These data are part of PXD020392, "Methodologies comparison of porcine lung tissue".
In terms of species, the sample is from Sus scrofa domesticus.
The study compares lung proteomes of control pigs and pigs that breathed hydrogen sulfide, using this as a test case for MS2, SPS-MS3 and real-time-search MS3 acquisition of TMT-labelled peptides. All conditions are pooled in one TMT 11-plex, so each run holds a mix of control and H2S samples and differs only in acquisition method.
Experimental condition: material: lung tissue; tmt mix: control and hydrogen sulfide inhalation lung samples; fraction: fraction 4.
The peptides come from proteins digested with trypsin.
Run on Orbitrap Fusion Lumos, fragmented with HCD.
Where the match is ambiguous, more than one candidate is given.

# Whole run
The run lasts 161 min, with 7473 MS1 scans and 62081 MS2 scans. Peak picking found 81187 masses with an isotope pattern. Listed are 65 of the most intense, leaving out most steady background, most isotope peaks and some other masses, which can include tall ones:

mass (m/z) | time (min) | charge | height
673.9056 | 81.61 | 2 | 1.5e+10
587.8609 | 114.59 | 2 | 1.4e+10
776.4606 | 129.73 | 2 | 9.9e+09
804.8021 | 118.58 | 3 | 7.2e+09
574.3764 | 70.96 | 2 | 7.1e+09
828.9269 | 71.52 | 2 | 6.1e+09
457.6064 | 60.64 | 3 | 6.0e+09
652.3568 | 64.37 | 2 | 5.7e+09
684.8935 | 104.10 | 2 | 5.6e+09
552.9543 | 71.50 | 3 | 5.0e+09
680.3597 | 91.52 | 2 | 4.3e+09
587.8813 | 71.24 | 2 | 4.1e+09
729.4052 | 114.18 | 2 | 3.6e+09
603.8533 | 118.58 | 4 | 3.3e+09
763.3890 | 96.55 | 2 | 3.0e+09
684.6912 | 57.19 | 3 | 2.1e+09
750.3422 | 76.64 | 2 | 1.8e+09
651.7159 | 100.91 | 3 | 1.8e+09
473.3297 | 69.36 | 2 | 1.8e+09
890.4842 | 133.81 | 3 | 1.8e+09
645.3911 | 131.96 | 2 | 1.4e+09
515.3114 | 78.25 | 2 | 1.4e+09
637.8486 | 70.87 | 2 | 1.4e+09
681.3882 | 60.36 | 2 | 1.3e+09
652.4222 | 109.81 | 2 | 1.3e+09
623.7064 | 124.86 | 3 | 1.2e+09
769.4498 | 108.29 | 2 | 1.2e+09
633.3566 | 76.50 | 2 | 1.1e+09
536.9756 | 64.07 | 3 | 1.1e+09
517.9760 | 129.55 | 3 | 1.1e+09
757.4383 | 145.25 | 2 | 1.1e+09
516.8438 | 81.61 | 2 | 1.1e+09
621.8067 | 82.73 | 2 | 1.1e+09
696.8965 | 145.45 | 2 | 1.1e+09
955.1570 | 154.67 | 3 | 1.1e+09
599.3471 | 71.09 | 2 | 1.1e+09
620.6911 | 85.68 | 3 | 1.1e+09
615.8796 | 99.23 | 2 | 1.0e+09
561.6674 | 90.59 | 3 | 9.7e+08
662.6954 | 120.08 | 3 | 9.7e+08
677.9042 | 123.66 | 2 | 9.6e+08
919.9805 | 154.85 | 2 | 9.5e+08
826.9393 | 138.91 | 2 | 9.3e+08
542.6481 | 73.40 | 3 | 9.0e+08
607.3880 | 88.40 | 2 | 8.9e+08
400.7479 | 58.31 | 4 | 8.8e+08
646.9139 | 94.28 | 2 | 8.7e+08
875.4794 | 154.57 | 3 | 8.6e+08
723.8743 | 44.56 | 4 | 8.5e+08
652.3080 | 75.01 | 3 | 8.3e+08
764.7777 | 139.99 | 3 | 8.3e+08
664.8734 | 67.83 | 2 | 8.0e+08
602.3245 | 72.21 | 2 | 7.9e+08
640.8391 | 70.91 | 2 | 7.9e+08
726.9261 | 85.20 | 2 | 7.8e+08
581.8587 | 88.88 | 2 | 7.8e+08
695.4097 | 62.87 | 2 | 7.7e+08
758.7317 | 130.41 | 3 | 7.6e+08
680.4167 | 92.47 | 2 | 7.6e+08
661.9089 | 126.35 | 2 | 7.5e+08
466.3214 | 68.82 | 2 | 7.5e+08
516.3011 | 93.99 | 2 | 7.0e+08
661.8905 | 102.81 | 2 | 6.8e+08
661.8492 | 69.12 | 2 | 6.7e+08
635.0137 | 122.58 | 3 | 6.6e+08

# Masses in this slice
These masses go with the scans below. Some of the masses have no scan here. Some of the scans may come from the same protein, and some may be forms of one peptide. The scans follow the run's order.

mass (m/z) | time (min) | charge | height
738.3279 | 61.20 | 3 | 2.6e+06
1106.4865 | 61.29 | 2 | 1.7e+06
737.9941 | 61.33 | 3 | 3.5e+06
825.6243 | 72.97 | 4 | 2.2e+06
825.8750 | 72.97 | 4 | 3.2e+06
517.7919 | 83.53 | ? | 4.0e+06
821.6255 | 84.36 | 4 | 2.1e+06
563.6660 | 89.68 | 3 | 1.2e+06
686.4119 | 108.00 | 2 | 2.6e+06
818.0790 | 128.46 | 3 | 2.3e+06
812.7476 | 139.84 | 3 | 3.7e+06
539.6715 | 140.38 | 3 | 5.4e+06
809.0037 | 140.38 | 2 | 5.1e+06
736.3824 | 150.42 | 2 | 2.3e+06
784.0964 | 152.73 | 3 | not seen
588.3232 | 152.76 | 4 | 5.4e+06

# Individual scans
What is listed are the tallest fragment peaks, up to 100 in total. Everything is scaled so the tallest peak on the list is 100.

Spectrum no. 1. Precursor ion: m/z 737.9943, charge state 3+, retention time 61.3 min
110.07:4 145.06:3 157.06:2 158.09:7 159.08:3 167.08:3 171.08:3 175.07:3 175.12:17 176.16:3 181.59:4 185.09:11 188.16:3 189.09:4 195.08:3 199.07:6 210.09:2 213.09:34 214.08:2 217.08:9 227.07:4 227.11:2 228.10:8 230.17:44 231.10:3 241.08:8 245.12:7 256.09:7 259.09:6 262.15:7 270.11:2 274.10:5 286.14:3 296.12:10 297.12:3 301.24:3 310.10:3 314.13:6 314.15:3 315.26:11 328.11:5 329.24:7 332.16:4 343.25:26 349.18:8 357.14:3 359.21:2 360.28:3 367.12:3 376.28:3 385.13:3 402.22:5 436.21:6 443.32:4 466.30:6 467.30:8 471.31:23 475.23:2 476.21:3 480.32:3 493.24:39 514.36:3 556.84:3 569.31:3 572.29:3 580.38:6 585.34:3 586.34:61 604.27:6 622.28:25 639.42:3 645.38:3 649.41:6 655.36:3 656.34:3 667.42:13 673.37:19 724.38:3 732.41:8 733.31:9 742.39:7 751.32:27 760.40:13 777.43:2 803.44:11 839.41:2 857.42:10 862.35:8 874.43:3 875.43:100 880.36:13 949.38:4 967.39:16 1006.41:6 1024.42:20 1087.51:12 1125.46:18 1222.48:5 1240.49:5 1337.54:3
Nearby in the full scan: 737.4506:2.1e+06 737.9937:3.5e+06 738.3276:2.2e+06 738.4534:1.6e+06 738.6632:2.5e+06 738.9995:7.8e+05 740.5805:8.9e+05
Candidate: [TMT6plex]-LQDSSDPDTGSEEEGSSSR (confidence 0.99)
What each peak is: [(145.06, "int(GS)"), (157.06, "int(SS-H2O)"), (158.09, "y1-NH3"), (159.08, "int(TG)"), (175.07, "int(SS)"), (175.12, "y1"), (185.09, "int(DP-CO)"), (189.09, "int(DT-CO)"), (199.07, "int(DT-H2O)"), (213.09, "int(DP)"), (217.08, "int(DT)"), (230.17, "whole tag"), (231.10, "int(EE-CO)"), (241.08, "int(EE-H2O)"), (245.12, "y2-NH3"), (256.09, "int(DTG-H2O)"), (259.09, "int(EE)"), (262.15, "y2"), (274.10, "int(DTG)"), (296.12, "int(PDT-H2O)"), (314.13, "int(PDT)"), (315.26, "a1"), (328.11, "int(DPD)"), (332.16, "y3-NH3"), (343.25, "b1"), (349.18, "y3"), (436.21, "y4"), (443.32, "a2"), (471.31, "b2"), (475.23, "y5-H2O"), (476.21, "y5-NH3"), (493.24, "y5"), (569.31, "b3-NH3"), (586.34, "b3"), (604.27, "y6-H2O"), (622.28, "y6"), (645.38, "a4"), (655.36, "b4-H2O"), (656.34, "b4-NH3"), (673.37, "b4"), (732.41, "a5"), (733.31, "y7-H2O"), (742.39, "b5-H2O"), (751.32, "y7"), (760.40, "b5"), (857.42, "b6-H2O"), (862.35, "y8-H2O"), (875.43, "b6"), (880.36, "y8"), (949.38, "y9-H2O"), (967.39, "y9"), (1006.41, "y10-H2O"), (1024.42, "y10"), (1087.51, "b8"), (1125.46, "y11"), (1222.48, "y12-H2O"), (1240.49, "y12"), (1337.54, "y13")]

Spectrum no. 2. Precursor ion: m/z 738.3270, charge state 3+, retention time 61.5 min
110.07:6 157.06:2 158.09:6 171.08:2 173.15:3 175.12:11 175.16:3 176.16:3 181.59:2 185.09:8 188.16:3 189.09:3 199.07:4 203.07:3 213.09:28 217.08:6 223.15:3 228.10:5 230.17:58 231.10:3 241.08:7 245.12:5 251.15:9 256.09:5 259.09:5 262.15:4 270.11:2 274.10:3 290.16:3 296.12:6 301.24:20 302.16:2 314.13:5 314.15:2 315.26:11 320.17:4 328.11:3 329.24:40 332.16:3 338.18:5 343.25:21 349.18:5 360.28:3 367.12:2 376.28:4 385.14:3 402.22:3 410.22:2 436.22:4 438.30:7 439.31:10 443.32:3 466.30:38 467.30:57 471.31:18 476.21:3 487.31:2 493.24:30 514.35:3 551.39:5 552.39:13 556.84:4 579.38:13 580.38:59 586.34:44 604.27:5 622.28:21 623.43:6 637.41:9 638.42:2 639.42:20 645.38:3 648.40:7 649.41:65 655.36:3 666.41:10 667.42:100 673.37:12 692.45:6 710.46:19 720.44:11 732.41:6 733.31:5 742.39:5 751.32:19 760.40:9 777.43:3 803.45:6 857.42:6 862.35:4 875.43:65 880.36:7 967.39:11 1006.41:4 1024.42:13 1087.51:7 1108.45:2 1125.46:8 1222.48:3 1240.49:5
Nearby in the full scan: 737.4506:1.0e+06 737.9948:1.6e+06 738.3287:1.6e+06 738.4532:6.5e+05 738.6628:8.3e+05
Candidate: [TMT6plex]-LQDSSDPDTGSEEEGSSSR picked at isotope +1 (confidence 0.99)
What each peak is: [(158.09, "y1-NH3"), (175.12, "y1"), (230.17, "whole tag"), (245.12, "y2-NH3"), (256.09, "int(DTG-H2O)"), (262.15, "y2"), (274.10, "int(DTG)"), (296.12, "int(PDT-H2O)"), (314.13, "int(PDT)"), (315.26, "a1"), (328.11, "int(DPD)"), (332.16, "y3-NH3"), (343.25, "b1"), (349.18, "y3"), (436.22, "y4"), (443.32, "a2"), (471.31, "b2"), (476.21, "y5-NH3"), (493.24, "y5"), (586.34, "b3"), (604.27, "y6-H2O"), (622.28, "y6"), (645.38, "a4"), (655.36, "b4-H2O"), (673.37, "b4"), (732.41, "a5"), (733.31, "y7-H2O"), (742.39, "b5-H2O"), (751.32, "y7"), (760.40, "b5"), (857.42, "b6-H2O"), (862.35, "y8-H2O"), (875.43, "b6"), (880.36, "y8"), (967.39, "y9"), (1006.41, "y10-H2O"), (1024.42, "y10"), (1087.51, "b8"), (1125.46, "y11"), (1222.48, "y12-H2O"), (1240.49, "y12")]

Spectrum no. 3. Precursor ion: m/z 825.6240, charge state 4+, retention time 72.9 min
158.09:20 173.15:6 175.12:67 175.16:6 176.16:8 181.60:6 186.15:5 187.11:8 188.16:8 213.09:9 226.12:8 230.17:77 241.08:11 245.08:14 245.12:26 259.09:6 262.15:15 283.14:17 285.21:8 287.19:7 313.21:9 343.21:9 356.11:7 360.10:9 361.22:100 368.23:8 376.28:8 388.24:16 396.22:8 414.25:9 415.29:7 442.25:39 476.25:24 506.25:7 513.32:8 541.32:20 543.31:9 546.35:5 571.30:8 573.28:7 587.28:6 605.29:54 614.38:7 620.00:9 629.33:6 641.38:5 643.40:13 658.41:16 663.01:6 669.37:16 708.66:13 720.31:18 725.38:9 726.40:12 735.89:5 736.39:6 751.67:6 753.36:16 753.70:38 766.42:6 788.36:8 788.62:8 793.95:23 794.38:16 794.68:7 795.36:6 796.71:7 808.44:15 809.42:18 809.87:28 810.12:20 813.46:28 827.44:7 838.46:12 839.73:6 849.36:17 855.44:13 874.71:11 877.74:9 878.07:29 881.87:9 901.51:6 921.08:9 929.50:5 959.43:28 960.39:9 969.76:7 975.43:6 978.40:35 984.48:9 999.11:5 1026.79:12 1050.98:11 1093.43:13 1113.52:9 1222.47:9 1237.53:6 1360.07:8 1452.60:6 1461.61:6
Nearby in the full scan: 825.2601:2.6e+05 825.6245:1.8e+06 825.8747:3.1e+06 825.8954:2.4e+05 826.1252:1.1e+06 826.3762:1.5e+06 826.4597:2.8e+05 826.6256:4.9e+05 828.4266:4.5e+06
Candidate: [TMT6plex]-M[Oxidation]EVQGEEEK[TMT6plex]REEEEDEEDEDVSR (confidence 0.99)
What each peak is: [(158.09, "y1-NH3"), (175.12, "y1"), (230.17, "whole tag"), (245.12, "y2-NH3"), (262.15, "y2"), (343.21, "y3-H2O"), (360.10, "int(DED)"), (361.22, "y3"), (442.25, "b2-CH4SO"), (476.25, "y4"), (506.25, "b2"), (541.32, "b3-CH4SO"), (587.28, "y5-H2O"), (605.29, "y5"), (669.37, "b4-CH4SO"), (720.31, "y6"), (726.40, "b5-CH4SO"), (849.36, "y7"), (855.44, "b6-CH4SO"), (960.39, "y8-H2O"), (978.40, "y8"), (984.48, "b7-CH4SO"), (1093.43, "y9"), (1113.52, "b8-CH4SO"), (1222.47, "y10"), (1461.61, "b20-NH3^2")]

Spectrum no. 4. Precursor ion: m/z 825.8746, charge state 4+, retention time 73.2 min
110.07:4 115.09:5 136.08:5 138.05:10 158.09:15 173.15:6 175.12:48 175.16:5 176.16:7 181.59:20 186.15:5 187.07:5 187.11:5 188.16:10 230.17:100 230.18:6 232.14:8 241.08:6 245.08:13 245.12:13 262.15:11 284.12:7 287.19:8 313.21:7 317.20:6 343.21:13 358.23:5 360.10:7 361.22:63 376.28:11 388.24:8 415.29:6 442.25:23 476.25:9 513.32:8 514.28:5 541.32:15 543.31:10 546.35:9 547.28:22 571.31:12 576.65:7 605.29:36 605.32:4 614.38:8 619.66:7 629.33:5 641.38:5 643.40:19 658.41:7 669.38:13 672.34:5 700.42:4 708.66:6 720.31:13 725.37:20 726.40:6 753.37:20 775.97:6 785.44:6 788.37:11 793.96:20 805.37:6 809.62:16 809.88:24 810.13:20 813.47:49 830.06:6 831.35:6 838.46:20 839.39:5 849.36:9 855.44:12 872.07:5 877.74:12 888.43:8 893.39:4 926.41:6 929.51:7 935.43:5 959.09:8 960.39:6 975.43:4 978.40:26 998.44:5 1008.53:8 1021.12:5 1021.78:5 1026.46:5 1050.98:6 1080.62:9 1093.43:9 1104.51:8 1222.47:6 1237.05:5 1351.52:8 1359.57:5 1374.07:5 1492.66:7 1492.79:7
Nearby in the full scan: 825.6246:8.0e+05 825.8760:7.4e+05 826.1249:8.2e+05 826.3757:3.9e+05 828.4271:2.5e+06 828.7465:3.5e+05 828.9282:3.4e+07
Candidate: [TMT6plex]-M[Oxidation]EVQGEEEK[TMT6plex]REEEEDEEDEDVSR picked at isotope +1 (confidence 0.99)
What each peak is: [(158.09, "y1-NH3"), (175.12, "y1"), (230.17, "whole tag"), (245.12, "y2-NH3"), (262.15, "y2"), (343.21, "y3-H2O"), (360.10, "int(DED)"), (361.22, "y3"), (442.25, "b2-CH4SO"), (476.25, "y4"), (541.32, "b3-CH4SO"), (605.29, "y5"), (605.32, "b3"), (669.38, "b4-CH4SO"), (720.31, "y6"), (726.40, "b5-CH4SO"), (809.62, "prec-CH4SO^4"), (809.88, "prec-CH4SO^4 iso1"), (810.13, "prec-CH4SO^4 iso2"), (831.35, "y7-H2O"), (849.36, "y7"), (855.44, "b6-CH4SO"), (960.39, "y8-H2O"), (978.40, "y8"), (1093.43, "y9"), (1222.47, "y10"), (1351.52, "y11")]

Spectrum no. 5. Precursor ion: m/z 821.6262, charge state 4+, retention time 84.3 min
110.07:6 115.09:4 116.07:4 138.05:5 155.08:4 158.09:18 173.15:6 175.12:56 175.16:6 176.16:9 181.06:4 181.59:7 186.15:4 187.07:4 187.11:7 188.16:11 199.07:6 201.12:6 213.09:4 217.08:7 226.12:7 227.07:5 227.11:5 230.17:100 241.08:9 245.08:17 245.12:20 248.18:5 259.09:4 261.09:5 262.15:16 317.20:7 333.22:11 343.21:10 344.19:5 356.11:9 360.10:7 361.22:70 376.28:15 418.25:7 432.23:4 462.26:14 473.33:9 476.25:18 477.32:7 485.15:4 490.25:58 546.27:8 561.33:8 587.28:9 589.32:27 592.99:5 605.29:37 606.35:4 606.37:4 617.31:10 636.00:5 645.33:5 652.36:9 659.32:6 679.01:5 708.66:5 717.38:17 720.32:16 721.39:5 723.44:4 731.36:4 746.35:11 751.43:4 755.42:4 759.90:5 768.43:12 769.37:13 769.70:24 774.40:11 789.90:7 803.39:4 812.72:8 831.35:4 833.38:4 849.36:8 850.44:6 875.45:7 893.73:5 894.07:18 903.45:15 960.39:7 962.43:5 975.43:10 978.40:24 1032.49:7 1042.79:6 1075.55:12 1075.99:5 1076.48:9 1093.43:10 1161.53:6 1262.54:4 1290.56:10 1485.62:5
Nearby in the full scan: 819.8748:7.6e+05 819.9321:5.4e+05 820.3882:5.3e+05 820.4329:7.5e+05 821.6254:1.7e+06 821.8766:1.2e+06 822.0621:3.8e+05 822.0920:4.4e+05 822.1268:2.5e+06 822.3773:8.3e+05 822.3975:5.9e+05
Against scan 3, the neutral mass is about 15.99 Da lighter. The peaks in common include scan 3's y2, y3, y4, y5, y6, y7, y8 and y9. Shifted by that mass: scan 3's b2 to 490.25.
Candidate: [TMT6plex]-MEVQGEEEK[TMT6plex]REEEEDEEDEDVSR (confidence 0.99)
What each peak is: [(158.09, "y1-NH3"), (175.12, "y1"), (187.07, "int(GE)"), (187.11, "int(VS)"), (217.08, "int(ED-CO)"), (227.07, "int(ED-H2O)"), (230.17, "whole tag"), (241.08, "int(EE-H2O)"), (245.08, "int(ED)"), (245.12, "y2-NH3"), (259.09, "int(EE)"), (262.15, "y2"), (333.22, "a1"), (343.21, "y3-H2O"), (344.19, "y3-NH3"), (360.10, "int(DED)"), (361.22, "y3"), (462.26, "a2"), (476.25, "y4"), (490.25, "b2"), (561.33, "a3"), (587.28, "y5-H2O"), (589.32, "b3"), (605.29, "y5"), (717.38, "b4"), (720.32, "y6"), (759.90, "b9^2"), (769.37, "b15^3"), (769.70, "b15^3 iso1"), (774.40, "b5"), (831.35, "y7-H2O"), (849.36, "y7"), (875.45, "a6"), (893.73, "b18^3"), (903.45, "b6"), (960.39, "y8-H2O"), (978.40, "y8"), (1032.49, "b7"), (1093.43, "y9"), (1161.53, "b8")]

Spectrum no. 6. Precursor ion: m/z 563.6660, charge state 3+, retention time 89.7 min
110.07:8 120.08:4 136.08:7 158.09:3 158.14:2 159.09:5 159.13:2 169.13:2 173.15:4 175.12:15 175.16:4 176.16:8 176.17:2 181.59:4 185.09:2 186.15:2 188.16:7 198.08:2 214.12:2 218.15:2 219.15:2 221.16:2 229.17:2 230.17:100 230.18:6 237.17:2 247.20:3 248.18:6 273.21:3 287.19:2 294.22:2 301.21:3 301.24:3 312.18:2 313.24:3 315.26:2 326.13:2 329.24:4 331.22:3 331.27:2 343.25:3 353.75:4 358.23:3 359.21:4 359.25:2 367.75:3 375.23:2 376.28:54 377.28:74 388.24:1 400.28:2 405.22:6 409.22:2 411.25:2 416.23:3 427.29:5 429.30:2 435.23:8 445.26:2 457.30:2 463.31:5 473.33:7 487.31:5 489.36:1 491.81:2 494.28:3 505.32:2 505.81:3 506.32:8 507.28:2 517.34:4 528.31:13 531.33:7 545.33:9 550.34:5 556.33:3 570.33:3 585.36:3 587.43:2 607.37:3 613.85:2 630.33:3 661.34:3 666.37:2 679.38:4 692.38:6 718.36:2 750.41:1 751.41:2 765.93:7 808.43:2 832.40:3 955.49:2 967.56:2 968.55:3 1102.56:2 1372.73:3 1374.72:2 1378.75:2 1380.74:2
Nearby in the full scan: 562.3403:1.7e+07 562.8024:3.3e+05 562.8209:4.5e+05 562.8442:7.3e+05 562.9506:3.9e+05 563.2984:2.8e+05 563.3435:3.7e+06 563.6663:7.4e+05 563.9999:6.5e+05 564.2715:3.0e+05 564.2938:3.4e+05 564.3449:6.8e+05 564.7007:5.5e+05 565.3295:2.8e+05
Candidate: [TMT6plex]-K[TMT6plex]FFEESSK[TMT6plex] (confidence 0.99)
What each peak is: [(120.08, "imm. F"), (230.17, "whole tag"), (294.22, "b1^2"), (359.25, "y1-NH3"), (367.75, "b2^2"), (376.28, "y1"), (463.31, "y2"), (505.81, "b4^2"), (550.34, "y3"), (570.33, "b5^2"), (587.43, "b1"), (613.85, "b6^2"), (679.38, "y4"), (808.43, "y5"), (955.49, "y6"), (1102.56, "y7")]

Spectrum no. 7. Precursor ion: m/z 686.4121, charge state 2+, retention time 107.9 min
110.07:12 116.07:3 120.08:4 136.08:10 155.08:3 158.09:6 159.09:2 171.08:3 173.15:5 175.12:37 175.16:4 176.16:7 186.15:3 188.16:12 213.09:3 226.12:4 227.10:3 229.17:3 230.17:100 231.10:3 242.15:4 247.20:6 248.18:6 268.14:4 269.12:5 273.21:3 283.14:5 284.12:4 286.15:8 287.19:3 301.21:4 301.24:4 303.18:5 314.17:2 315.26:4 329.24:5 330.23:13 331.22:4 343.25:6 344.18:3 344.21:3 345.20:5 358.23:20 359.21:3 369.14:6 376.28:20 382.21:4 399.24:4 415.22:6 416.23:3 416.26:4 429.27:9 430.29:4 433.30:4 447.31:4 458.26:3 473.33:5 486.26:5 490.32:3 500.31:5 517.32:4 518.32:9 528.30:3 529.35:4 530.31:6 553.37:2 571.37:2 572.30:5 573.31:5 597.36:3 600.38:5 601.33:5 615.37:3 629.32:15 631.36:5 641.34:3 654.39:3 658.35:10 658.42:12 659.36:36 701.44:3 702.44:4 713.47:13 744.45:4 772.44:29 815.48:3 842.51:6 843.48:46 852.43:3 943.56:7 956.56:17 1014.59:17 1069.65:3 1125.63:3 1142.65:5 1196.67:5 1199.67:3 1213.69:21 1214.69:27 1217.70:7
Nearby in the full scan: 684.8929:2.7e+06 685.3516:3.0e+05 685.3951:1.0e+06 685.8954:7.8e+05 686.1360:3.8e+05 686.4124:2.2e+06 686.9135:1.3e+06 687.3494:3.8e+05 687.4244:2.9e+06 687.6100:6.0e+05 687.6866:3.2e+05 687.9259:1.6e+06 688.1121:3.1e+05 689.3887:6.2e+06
Candidate: [TMT6plex]-QATELALLQR (confidence 0.99)
What each peak is: [(158.09, "y1-NH3"), (175.12, "y1"), (230.17, "whole tag"), (286.15, "y2-NH3"), (303.18, "y2"), (314.17, "int(ELA)"), (330.23, "a1"), (344.18, "int(TEL)"), (358.23, "b1"), (399.24, "y3-NH3"), (415.22, "int(ATEL)"), (416.26, "y3"), (429.27, "b2"), (529.35, "y4"), (530.31, "b3"), (600.38, "y5"), (631.36, "a4"), (641.34, "b4-H2O"), (659.36, "b4"), (713.47, "y6"), (744.45, "a5"), (772.44, "b5"), (815.48, "a6"), (842.51, "y7"), (843.48, "b6"), (943.56, "y8"), (956.56, "b7"), (1014.59, "y9"), (1069.65, "b8")]

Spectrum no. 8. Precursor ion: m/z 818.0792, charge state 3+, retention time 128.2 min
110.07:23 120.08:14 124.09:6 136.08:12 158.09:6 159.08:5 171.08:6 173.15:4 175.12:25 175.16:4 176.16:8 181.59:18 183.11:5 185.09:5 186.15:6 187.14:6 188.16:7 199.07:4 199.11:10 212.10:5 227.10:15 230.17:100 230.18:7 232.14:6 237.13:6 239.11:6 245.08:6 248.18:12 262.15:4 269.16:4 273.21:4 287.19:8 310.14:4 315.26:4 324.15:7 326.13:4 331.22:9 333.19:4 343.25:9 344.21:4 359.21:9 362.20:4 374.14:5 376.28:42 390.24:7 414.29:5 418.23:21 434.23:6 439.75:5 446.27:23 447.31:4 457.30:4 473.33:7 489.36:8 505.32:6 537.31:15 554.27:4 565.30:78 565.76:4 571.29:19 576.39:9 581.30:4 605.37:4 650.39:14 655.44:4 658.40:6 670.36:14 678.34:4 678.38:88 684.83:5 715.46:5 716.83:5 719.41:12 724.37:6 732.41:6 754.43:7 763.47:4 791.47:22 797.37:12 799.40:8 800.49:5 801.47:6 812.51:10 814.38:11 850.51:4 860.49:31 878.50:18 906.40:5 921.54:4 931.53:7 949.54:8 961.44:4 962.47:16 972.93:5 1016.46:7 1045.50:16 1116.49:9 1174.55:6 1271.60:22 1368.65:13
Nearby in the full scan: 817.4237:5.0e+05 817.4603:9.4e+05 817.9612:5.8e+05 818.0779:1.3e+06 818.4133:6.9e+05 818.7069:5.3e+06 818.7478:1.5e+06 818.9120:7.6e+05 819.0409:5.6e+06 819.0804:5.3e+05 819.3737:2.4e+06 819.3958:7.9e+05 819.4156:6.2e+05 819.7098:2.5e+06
Candidate: [TMT6plex]-GMFLISAAPPEM[Oxidation]YEVHTASR (confidence 0.99)
What each peak is: [(110.07, "imm. H"), (120.08, "imm. F"), (136.08, "imm. Y"), (158.09, "y1-NH3"), (159.08, "int(SA)"), (175.12, "y1"), (199.11, "int(PE-CO)"), (227.10, "int(PE)"), (230.17, "whole tag"), (237.13, "int(VH)"), (239.11, "int(HT)"), (262.15, "y2"), (287.19, "b1"), (324.15, "int(PPE)"), (333.19, "y3"), (374.14, "int(PEM[Oxidation])"), (390.24, "a2"), (418.23, "b2"), (434.23, "y4"), (537.31, "a3"), (554.27, "y5-NH3"), (565.30, "b3"), (571.29, "y5"), (650.39, "a4"), (670.36, "y6"), (678.38, "b4"), (684.83, "y12-CH4SO^2"), (716.83, "y12^2"), (763.47, "a5"), (791.47, "b5"), (799.40, "y7"), (850.51, "a6"), (860.49, "b6-H2O"), (878.50, "b6"), (921.54, "a7"), (931.53, "b7-H2O"), (949.54, "b7"), (962.47, "y8"), (1045.50, "y9-CH4SO"), (1174.55, "y10-CH4SO"), (1271.60, "y11-CH4SO"), (1368.65, "y12-CH4SO")]

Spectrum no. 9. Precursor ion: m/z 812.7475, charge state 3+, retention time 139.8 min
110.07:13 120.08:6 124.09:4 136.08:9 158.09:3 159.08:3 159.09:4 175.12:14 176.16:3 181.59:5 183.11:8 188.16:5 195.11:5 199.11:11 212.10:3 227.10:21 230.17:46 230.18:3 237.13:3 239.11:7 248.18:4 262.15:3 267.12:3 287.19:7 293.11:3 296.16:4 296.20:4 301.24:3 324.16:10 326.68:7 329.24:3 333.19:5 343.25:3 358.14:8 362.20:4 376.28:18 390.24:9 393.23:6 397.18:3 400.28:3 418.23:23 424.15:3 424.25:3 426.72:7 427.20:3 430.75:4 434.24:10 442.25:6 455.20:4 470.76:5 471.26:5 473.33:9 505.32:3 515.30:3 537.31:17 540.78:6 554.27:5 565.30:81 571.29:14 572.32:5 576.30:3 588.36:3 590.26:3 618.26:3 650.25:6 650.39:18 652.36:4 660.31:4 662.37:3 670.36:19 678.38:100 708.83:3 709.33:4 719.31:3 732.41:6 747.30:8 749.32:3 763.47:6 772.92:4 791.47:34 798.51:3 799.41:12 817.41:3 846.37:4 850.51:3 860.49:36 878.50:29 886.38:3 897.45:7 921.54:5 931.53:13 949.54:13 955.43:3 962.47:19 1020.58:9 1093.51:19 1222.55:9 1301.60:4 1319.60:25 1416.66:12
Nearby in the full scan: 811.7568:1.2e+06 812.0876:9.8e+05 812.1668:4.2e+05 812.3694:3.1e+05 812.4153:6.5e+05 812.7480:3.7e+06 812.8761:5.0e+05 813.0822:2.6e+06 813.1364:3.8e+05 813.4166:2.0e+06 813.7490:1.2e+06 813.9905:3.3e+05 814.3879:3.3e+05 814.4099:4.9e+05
Compared with scan 8, this peptide measures about 16.00 Da lighter. Shared peaks include that scan's y1, y2, y3, y4, y5, y6, y7 and y8. Moved by the same mass, divided by the ion's charge: scan 8's y12^2 to 708.83.
Candidate: [TMT6plex]-GMFLISAAPPEMYEVHTASR (confidence 0.99)
What each peak is: [(110.07, "imm. H"), (120.08, "imm. F"), (136.08, "imm. Y"), (158.09, "y1-NH3"), (159.08, "int(SA)"), (175.12, "y1"), (195.11, "int(PP)"), (199.11, "int(PE-CO)"), (227.10, "int(PE)"), (230.17, "whole tag"), (237.13, "int(VH)"), (239.11, "int(HT)"), (262.15, "y2"), (287.19, "b1"), (293.11, "int(YE)"), (324.16, "int(PPE)"), (333.19, "y3"), (358.14, "int(PEM)"), (390.24, "a2"), (397.18, "int(HTAS)"), (418.23, "b2"), (424.15, "int(EMY)"), (434.24, "y4"), (455.20, "int(PPEM)"), (537.31, "a3"), (554.27, "y5-NH3"), (565.30, "b3"), (571.29, "y5"), (618.26, "int(PPEMY)"), (650.25, "int(PEMYE)"), (650.39, "a4"), (652.36, "y6-H2O"), (660.31, "y11^2"), (670.36, "y6"), (678.38, "b4"), (708.83, "y12^2"), (709.33, "y12^2 iso1"), (747.30, "int(PPEMYE)"), (749.32, "int(PEMYEV)"), (763.47, "a5"), (791.47, "b5"), (799.41, "y7"), (850.51, "a6"), (860.49, "b6-H2O"), (878.50, "b6"), (921.54, "a7"), (931.53, "b7-H2O"), (949.54, "b7"), (962.47, "y8"), (1020.58, "b8"), (1093.51, "y9"), (1222.55, "y10"), (1301.60, "y11-H2O"), (1319.60, "y11"), (1416.66, "y12")]

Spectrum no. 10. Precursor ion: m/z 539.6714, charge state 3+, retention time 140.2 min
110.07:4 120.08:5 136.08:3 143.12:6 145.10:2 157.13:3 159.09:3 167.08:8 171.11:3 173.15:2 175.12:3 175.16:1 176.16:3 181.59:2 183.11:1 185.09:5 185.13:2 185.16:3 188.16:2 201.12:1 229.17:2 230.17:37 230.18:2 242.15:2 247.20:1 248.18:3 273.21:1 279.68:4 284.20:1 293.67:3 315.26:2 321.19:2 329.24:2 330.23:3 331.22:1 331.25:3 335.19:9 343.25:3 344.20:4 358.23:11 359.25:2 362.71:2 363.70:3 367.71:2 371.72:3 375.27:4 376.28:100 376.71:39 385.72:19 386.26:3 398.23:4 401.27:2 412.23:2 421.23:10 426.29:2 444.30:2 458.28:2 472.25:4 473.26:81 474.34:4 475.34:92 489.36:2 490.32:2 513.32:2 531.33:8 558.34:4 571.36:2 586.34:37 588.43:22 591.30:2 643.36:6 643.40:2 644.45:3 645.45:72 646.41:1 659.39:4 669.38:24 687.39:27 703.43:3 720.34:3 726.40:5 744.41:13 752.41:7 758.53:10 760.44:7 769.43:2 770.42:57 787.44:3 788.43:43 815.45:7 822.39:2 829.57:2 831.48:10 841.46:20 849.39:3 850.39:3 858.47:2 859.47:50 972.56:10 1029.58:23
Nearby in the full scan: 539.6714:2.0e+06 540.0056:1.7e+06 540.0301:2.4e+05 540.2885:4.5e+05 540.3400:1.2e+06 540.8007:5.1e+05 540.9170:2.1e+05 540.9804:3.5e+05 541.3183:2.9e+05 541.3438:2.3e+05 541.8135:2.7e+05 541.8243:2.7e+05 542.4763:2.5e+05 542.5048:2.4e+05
Candidate: [TMT6plex]-QDLTTALGLVK[TMT6plex] (confidence 0.99)
What each peak is: [(143.12, "int(LG-CO)"), (157.13, "int(AL-CO)"), (171.11, "int(LG)"), (185.13, "int(AL)"), (230.17, "whole tag"), (242.15, "int(ALG)"), (284.20, "int(LGL)"), (330.23, "a1"), (358.23, "b1"), (359.25, "y1-NH3"), (376.28, "y1"), (473.26, "b2"), (475.34, "y2"), (558.34, "a3"), (586.34, "b3"), (588.43, "y3"), (645.45, "y4"), (659.39, "a4"), (669.38, "b4-H2O"), (687.39, "b4"), (758.53, "y5"), (760.44, "a5"), (770.42, "b5-H2O"), (788.43, "b5"), (829.57, "y6"), (831.48, "a6"), (841.46, "b6-H2O"), (859.47, "b6"), (972.56, "b7"), (1029.58, "b8")]

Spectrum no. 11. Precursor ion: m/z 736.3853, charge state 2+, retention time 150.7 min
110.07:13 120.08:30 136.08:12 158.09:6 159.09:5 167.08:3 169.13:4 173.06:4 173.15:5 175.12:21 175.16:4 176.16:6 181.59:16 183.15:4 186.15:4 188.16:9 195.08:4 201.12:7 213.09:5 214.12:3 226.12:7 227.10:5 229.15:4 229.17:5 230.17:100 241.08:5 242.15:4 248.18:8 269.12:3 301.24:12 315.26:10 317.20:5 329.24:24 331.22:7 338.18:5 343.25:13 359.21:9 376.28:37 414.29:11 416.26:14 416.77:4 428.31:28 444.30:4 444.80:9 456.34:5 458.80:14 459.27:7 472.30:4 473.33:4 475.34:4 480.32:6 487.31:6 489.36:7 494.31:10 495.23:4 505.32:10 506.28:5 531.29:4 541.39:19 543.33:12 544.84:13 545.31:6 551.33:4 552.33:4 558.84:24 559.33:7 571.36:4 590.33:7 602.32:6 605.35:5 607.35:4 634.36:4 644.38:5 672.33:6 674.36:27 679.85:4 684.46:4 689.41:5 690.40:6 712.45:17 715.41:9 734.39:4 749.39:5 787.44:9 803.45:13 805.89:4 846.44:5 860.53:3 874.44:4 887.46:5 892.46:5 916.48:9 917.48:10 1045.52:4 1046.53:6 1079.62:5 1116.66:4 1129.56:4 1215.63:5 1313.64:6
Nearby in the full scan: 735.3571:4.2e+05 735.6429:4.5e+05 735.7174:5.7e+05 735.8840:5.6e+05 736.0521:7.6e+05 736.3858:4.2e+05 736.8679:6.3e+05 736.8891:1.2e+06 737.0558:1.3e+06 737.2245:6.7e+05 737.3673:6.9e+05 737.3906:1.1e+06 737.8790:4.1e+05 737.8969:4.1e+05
Candidate: [TMT6plex]-ASC[Carbamidomethyl]HLDDLRR (confidence 0.70)
What each peak is: [(110.07, "imm. H"), (158.09, "y1-NH3"), (175.12, "y1"), (230.17, "whole tag"), (331.22, "y2"), (444.30, "y3"), (559.33, "y4"), (674.36, "y5"), (787.44, "y6")]

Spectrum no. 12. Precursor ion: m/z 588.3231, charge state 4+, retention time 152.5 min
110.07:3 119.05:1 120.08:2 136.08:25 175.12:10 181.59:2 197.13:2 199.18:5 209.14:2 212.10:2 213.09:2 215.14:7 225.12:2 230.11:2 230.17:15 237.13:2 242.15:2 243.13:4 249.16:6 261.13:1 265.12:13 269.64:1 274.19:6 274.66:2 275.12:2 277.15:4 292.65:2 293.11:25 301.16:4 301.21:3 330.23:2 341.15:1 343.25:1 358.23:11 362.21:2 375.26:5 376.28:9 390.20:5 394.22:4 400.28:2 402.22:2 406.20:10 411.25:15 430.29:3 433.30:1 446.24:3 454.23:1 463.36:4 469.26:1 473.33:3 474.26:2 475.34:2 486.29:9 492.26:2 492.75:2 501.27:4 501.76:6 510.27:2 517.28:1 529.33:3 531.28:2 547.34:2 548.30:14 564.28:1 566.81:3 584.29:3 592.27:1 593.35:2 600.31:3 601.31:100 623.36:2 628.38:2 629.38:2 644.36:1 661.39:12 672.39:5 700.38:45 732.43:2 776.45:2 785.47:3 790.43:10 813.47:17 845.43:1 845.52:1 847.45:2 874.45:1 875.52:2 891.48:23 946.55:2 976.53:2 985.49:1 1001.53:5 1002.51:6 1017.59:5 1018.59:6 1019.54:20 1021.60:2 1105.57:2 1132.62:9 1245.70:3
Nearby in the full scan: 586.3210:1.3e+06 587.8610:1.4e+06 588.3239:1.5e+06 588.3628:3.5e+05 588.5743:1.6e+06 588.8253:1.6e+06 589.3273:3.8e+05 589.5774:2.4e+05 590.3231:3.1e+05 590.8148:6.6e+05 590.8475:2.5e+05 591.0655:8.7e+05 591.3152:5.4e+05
Candidate: [TMT6plex]-QQDVIYELIQTELHHVR (confidence 0.99)
What each peak is: [(110.07, "imm. H"), (136.08, "imm. Y"), (175.12, "y1"), (209.14, "int(HV-CO)"), (212.10, "int(QT-H2O)"), (215.14, "int(EL-CO)"), (225.12, "int(EL-H2O)"), (230.11, "int(QT)"), (230.17, "whole tag"), (237.13, "int(HV)"), (242.15, "int(IQ)"), (243.13, "int(EL)"), (249.16, "int(IY-CO)"), (265.12, "int(YE-CO)"), (274.19, "y2"), (274.66, "y4^2"), (275.12, "int(HH)"), (277.15, "int(IY)"), (293.11, "int(YE)"), (330.23, "a1"), (358.23, "b1"), (394.22, "y3-NH3"), (406.20, "int(IYE)"), (411.25, "y3"), (446.24, "y7^2"), (469.26, "b2-NH3"), (486.29, "b2"), (501.27, "y8-H2O^2"), (501.76, "y8-NH3^2"), (510.27, "y8^2"), (531.28, "y4-NH3"), (548.30, "y4"), (566.81, "y9^2"), (584.29, "b3-NH3"), (601.31, "b3"), (623.36, "y10^2"), (644.36, "y5-NH3"), (661.39, "y5"), (672.39, "a4"), (700.38, "b4"), (785.47, "a5"), (790.43, "y6"), (813.47, "b5"), (874.45, "y7-NH3"), (891.48, "y7"), (976.53, "b6"), (1001.53, "y8-H2O"), (1002.51, "y8-NH3"), (1019.54, "y8"), (1105.57, "b7"), (1132.62, "y9"), (1245.70, "y10")]

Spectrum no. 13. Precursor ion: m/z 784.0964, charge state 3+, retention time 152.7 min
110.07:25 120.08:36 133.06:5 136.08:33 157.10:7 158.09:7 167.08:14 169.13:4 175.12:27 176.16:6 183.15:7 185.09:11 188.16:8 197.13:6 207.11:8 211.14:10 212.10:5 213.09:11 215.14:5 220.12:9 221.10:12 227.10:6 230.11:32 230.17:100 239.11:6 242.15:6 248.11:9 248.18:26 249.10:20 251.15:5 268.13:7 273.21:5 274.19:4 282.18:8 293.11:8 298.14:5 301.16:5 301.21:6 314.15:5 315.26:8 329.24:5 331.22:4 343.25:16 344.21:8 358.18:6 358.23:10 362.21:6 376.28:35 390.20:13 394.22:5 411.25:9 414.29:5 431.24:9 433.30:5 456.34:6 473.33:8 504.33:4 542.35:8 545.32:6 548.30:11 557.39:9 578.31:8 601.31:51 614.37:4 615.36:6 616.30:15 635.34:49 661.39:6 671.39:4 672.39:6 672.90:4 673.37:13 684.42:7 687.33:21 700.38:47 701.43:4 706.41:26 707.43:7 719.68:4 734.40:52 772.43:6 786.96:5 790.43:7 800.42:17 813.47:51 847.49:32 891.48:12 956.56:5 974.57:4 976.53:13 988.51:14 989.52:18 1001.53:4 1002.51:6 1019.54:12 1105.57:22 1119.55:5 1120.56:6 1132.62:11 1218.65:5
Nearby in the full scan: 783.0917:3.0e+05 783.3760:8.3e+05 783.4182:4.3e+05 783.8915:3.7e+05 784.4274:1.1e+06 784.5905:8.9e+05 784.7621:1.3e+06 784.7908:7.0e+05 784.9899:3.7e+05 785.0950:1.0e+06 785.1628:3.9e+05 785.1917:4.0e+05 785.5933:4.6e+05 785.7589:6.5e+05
The same neutral mass as scan 12, in a different charge state and at about the same time. The peaks in common include that scan's y2, y3, y4, y5, y6, y7, y8 and y9.
Candidate: [TMT6plex]-QQDVIYELIQTELHHVR (confidence 0.99)
What each peak is: [(110.07, "imm. H"), (136.08, "imm. Y"), (158.09, "y1-NH3"), (175.12, "y1"), (230.17, "whole tag"), (274.19, "y2"), (358.23, "b1"), (394.22, "y3-NH3"), (411.25, "y3"), (548.30, "y4"), (601.31, "b3"), (661.39, "y5"), (672.39, "a4"), (700.38, "b4"), (772.43, "y6-H2O"), (790.43, "y6"), (813.47, "b5"), (891.48, "y7"), (976.53, "b6"), (988.51, "y16-NH3^2"), (1001.53, "y8-H2O"), (1002.51, "y8-NH3"), (1019.54, "y8"), (1105.57, "b7"), (1132.62, "y9"), (1218.65, "b8")]

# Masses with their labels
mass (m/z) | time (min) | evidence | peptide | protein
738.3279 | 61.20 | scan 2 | [TMT6plex]-LQDSSDPDTGSEEEGSSSR picked at isotope +1 | ARHGEF2
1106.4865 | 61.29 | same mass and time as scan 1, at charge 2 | [TMT6plex]-LQDSSDPDTGSEEEGSSSR | ARHGEF2
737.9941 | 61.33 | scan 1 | [TMT6plex]-LQDSSDPDTGSEEEGSSSR | ARHGEF2
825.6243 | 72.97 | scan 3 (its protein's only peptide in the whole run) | [TMT6plex]-M[Oxidation]EVQGEEEK[TMT6plex]REEEEDEEDEDVSR | PEX14 (rests on one peptide)
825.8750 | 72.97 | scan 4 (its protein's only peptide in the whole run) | [TMT6plex]-M[Oxidation]EVQGEEEK[TMT6plex]REEEEDEEDEDVSR picked at isotope +1 | PEX14 (rests on one peptide)
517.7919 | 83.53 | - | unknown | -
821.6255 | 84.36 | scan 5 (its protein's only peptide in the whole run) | [TMT6plex]-MEVQGEEEK[TMT6plex]REEEEDEEDEDVSR | PEX14 (rests on one peptide)
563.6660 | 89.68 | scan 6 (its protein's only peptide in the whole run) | [TMT6plex]-K[TMT6plex]FFEESSK[TMT6plex] | Shroom family member 4 (A0A8D0PLU0) (rests on one peptide)
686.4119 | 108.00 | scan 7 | [TMT6plex]-QATELALLQR | ARHGEF2
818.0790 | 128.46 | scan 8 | [TMT6plex]-GMFLISAAPPEM[Oxidation]YEVHTASR | ARHGEF2
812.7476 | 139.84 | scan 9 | [TMT6plex]-GMFLISAAPPEMYEVHTASR | ARHGEF2
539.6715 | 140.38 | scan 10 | [TMT6plex]-QDLTTALGLVK[TMT6plex] | ARHGEF2
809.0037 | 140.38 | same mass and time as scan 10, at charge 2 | [TMT6plex]-QDLTTALGLVK[TMT6plex] | ARHGEF2
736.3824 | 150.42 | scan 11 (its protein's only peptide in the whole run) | [TMT6plex]-ASC[Carbamidomethyl]HLDDLRR (uncertain) | Cystatin C (A0A8D1M1U6), if the peptide is right (rests on one peptide)
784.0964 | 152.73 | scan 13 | [TMT6plex]-QQDVIYELIQTELHHVR | ARHGEF2
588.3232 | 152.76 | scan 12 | [TMT6plex]-QQDVIYELIQTELHHVR | ARHGEF2

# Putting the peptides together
- Scans 1, 2, 7, 8, 9, 10, 12 and 13: 5 peptides of Rho guanine nucleotide exchange factor 2 (ARHGEF2, B2DCZ9). These scans cover residues 210-226, 387-397, 511-530, 774-783 and 911-929 of its 961 residues.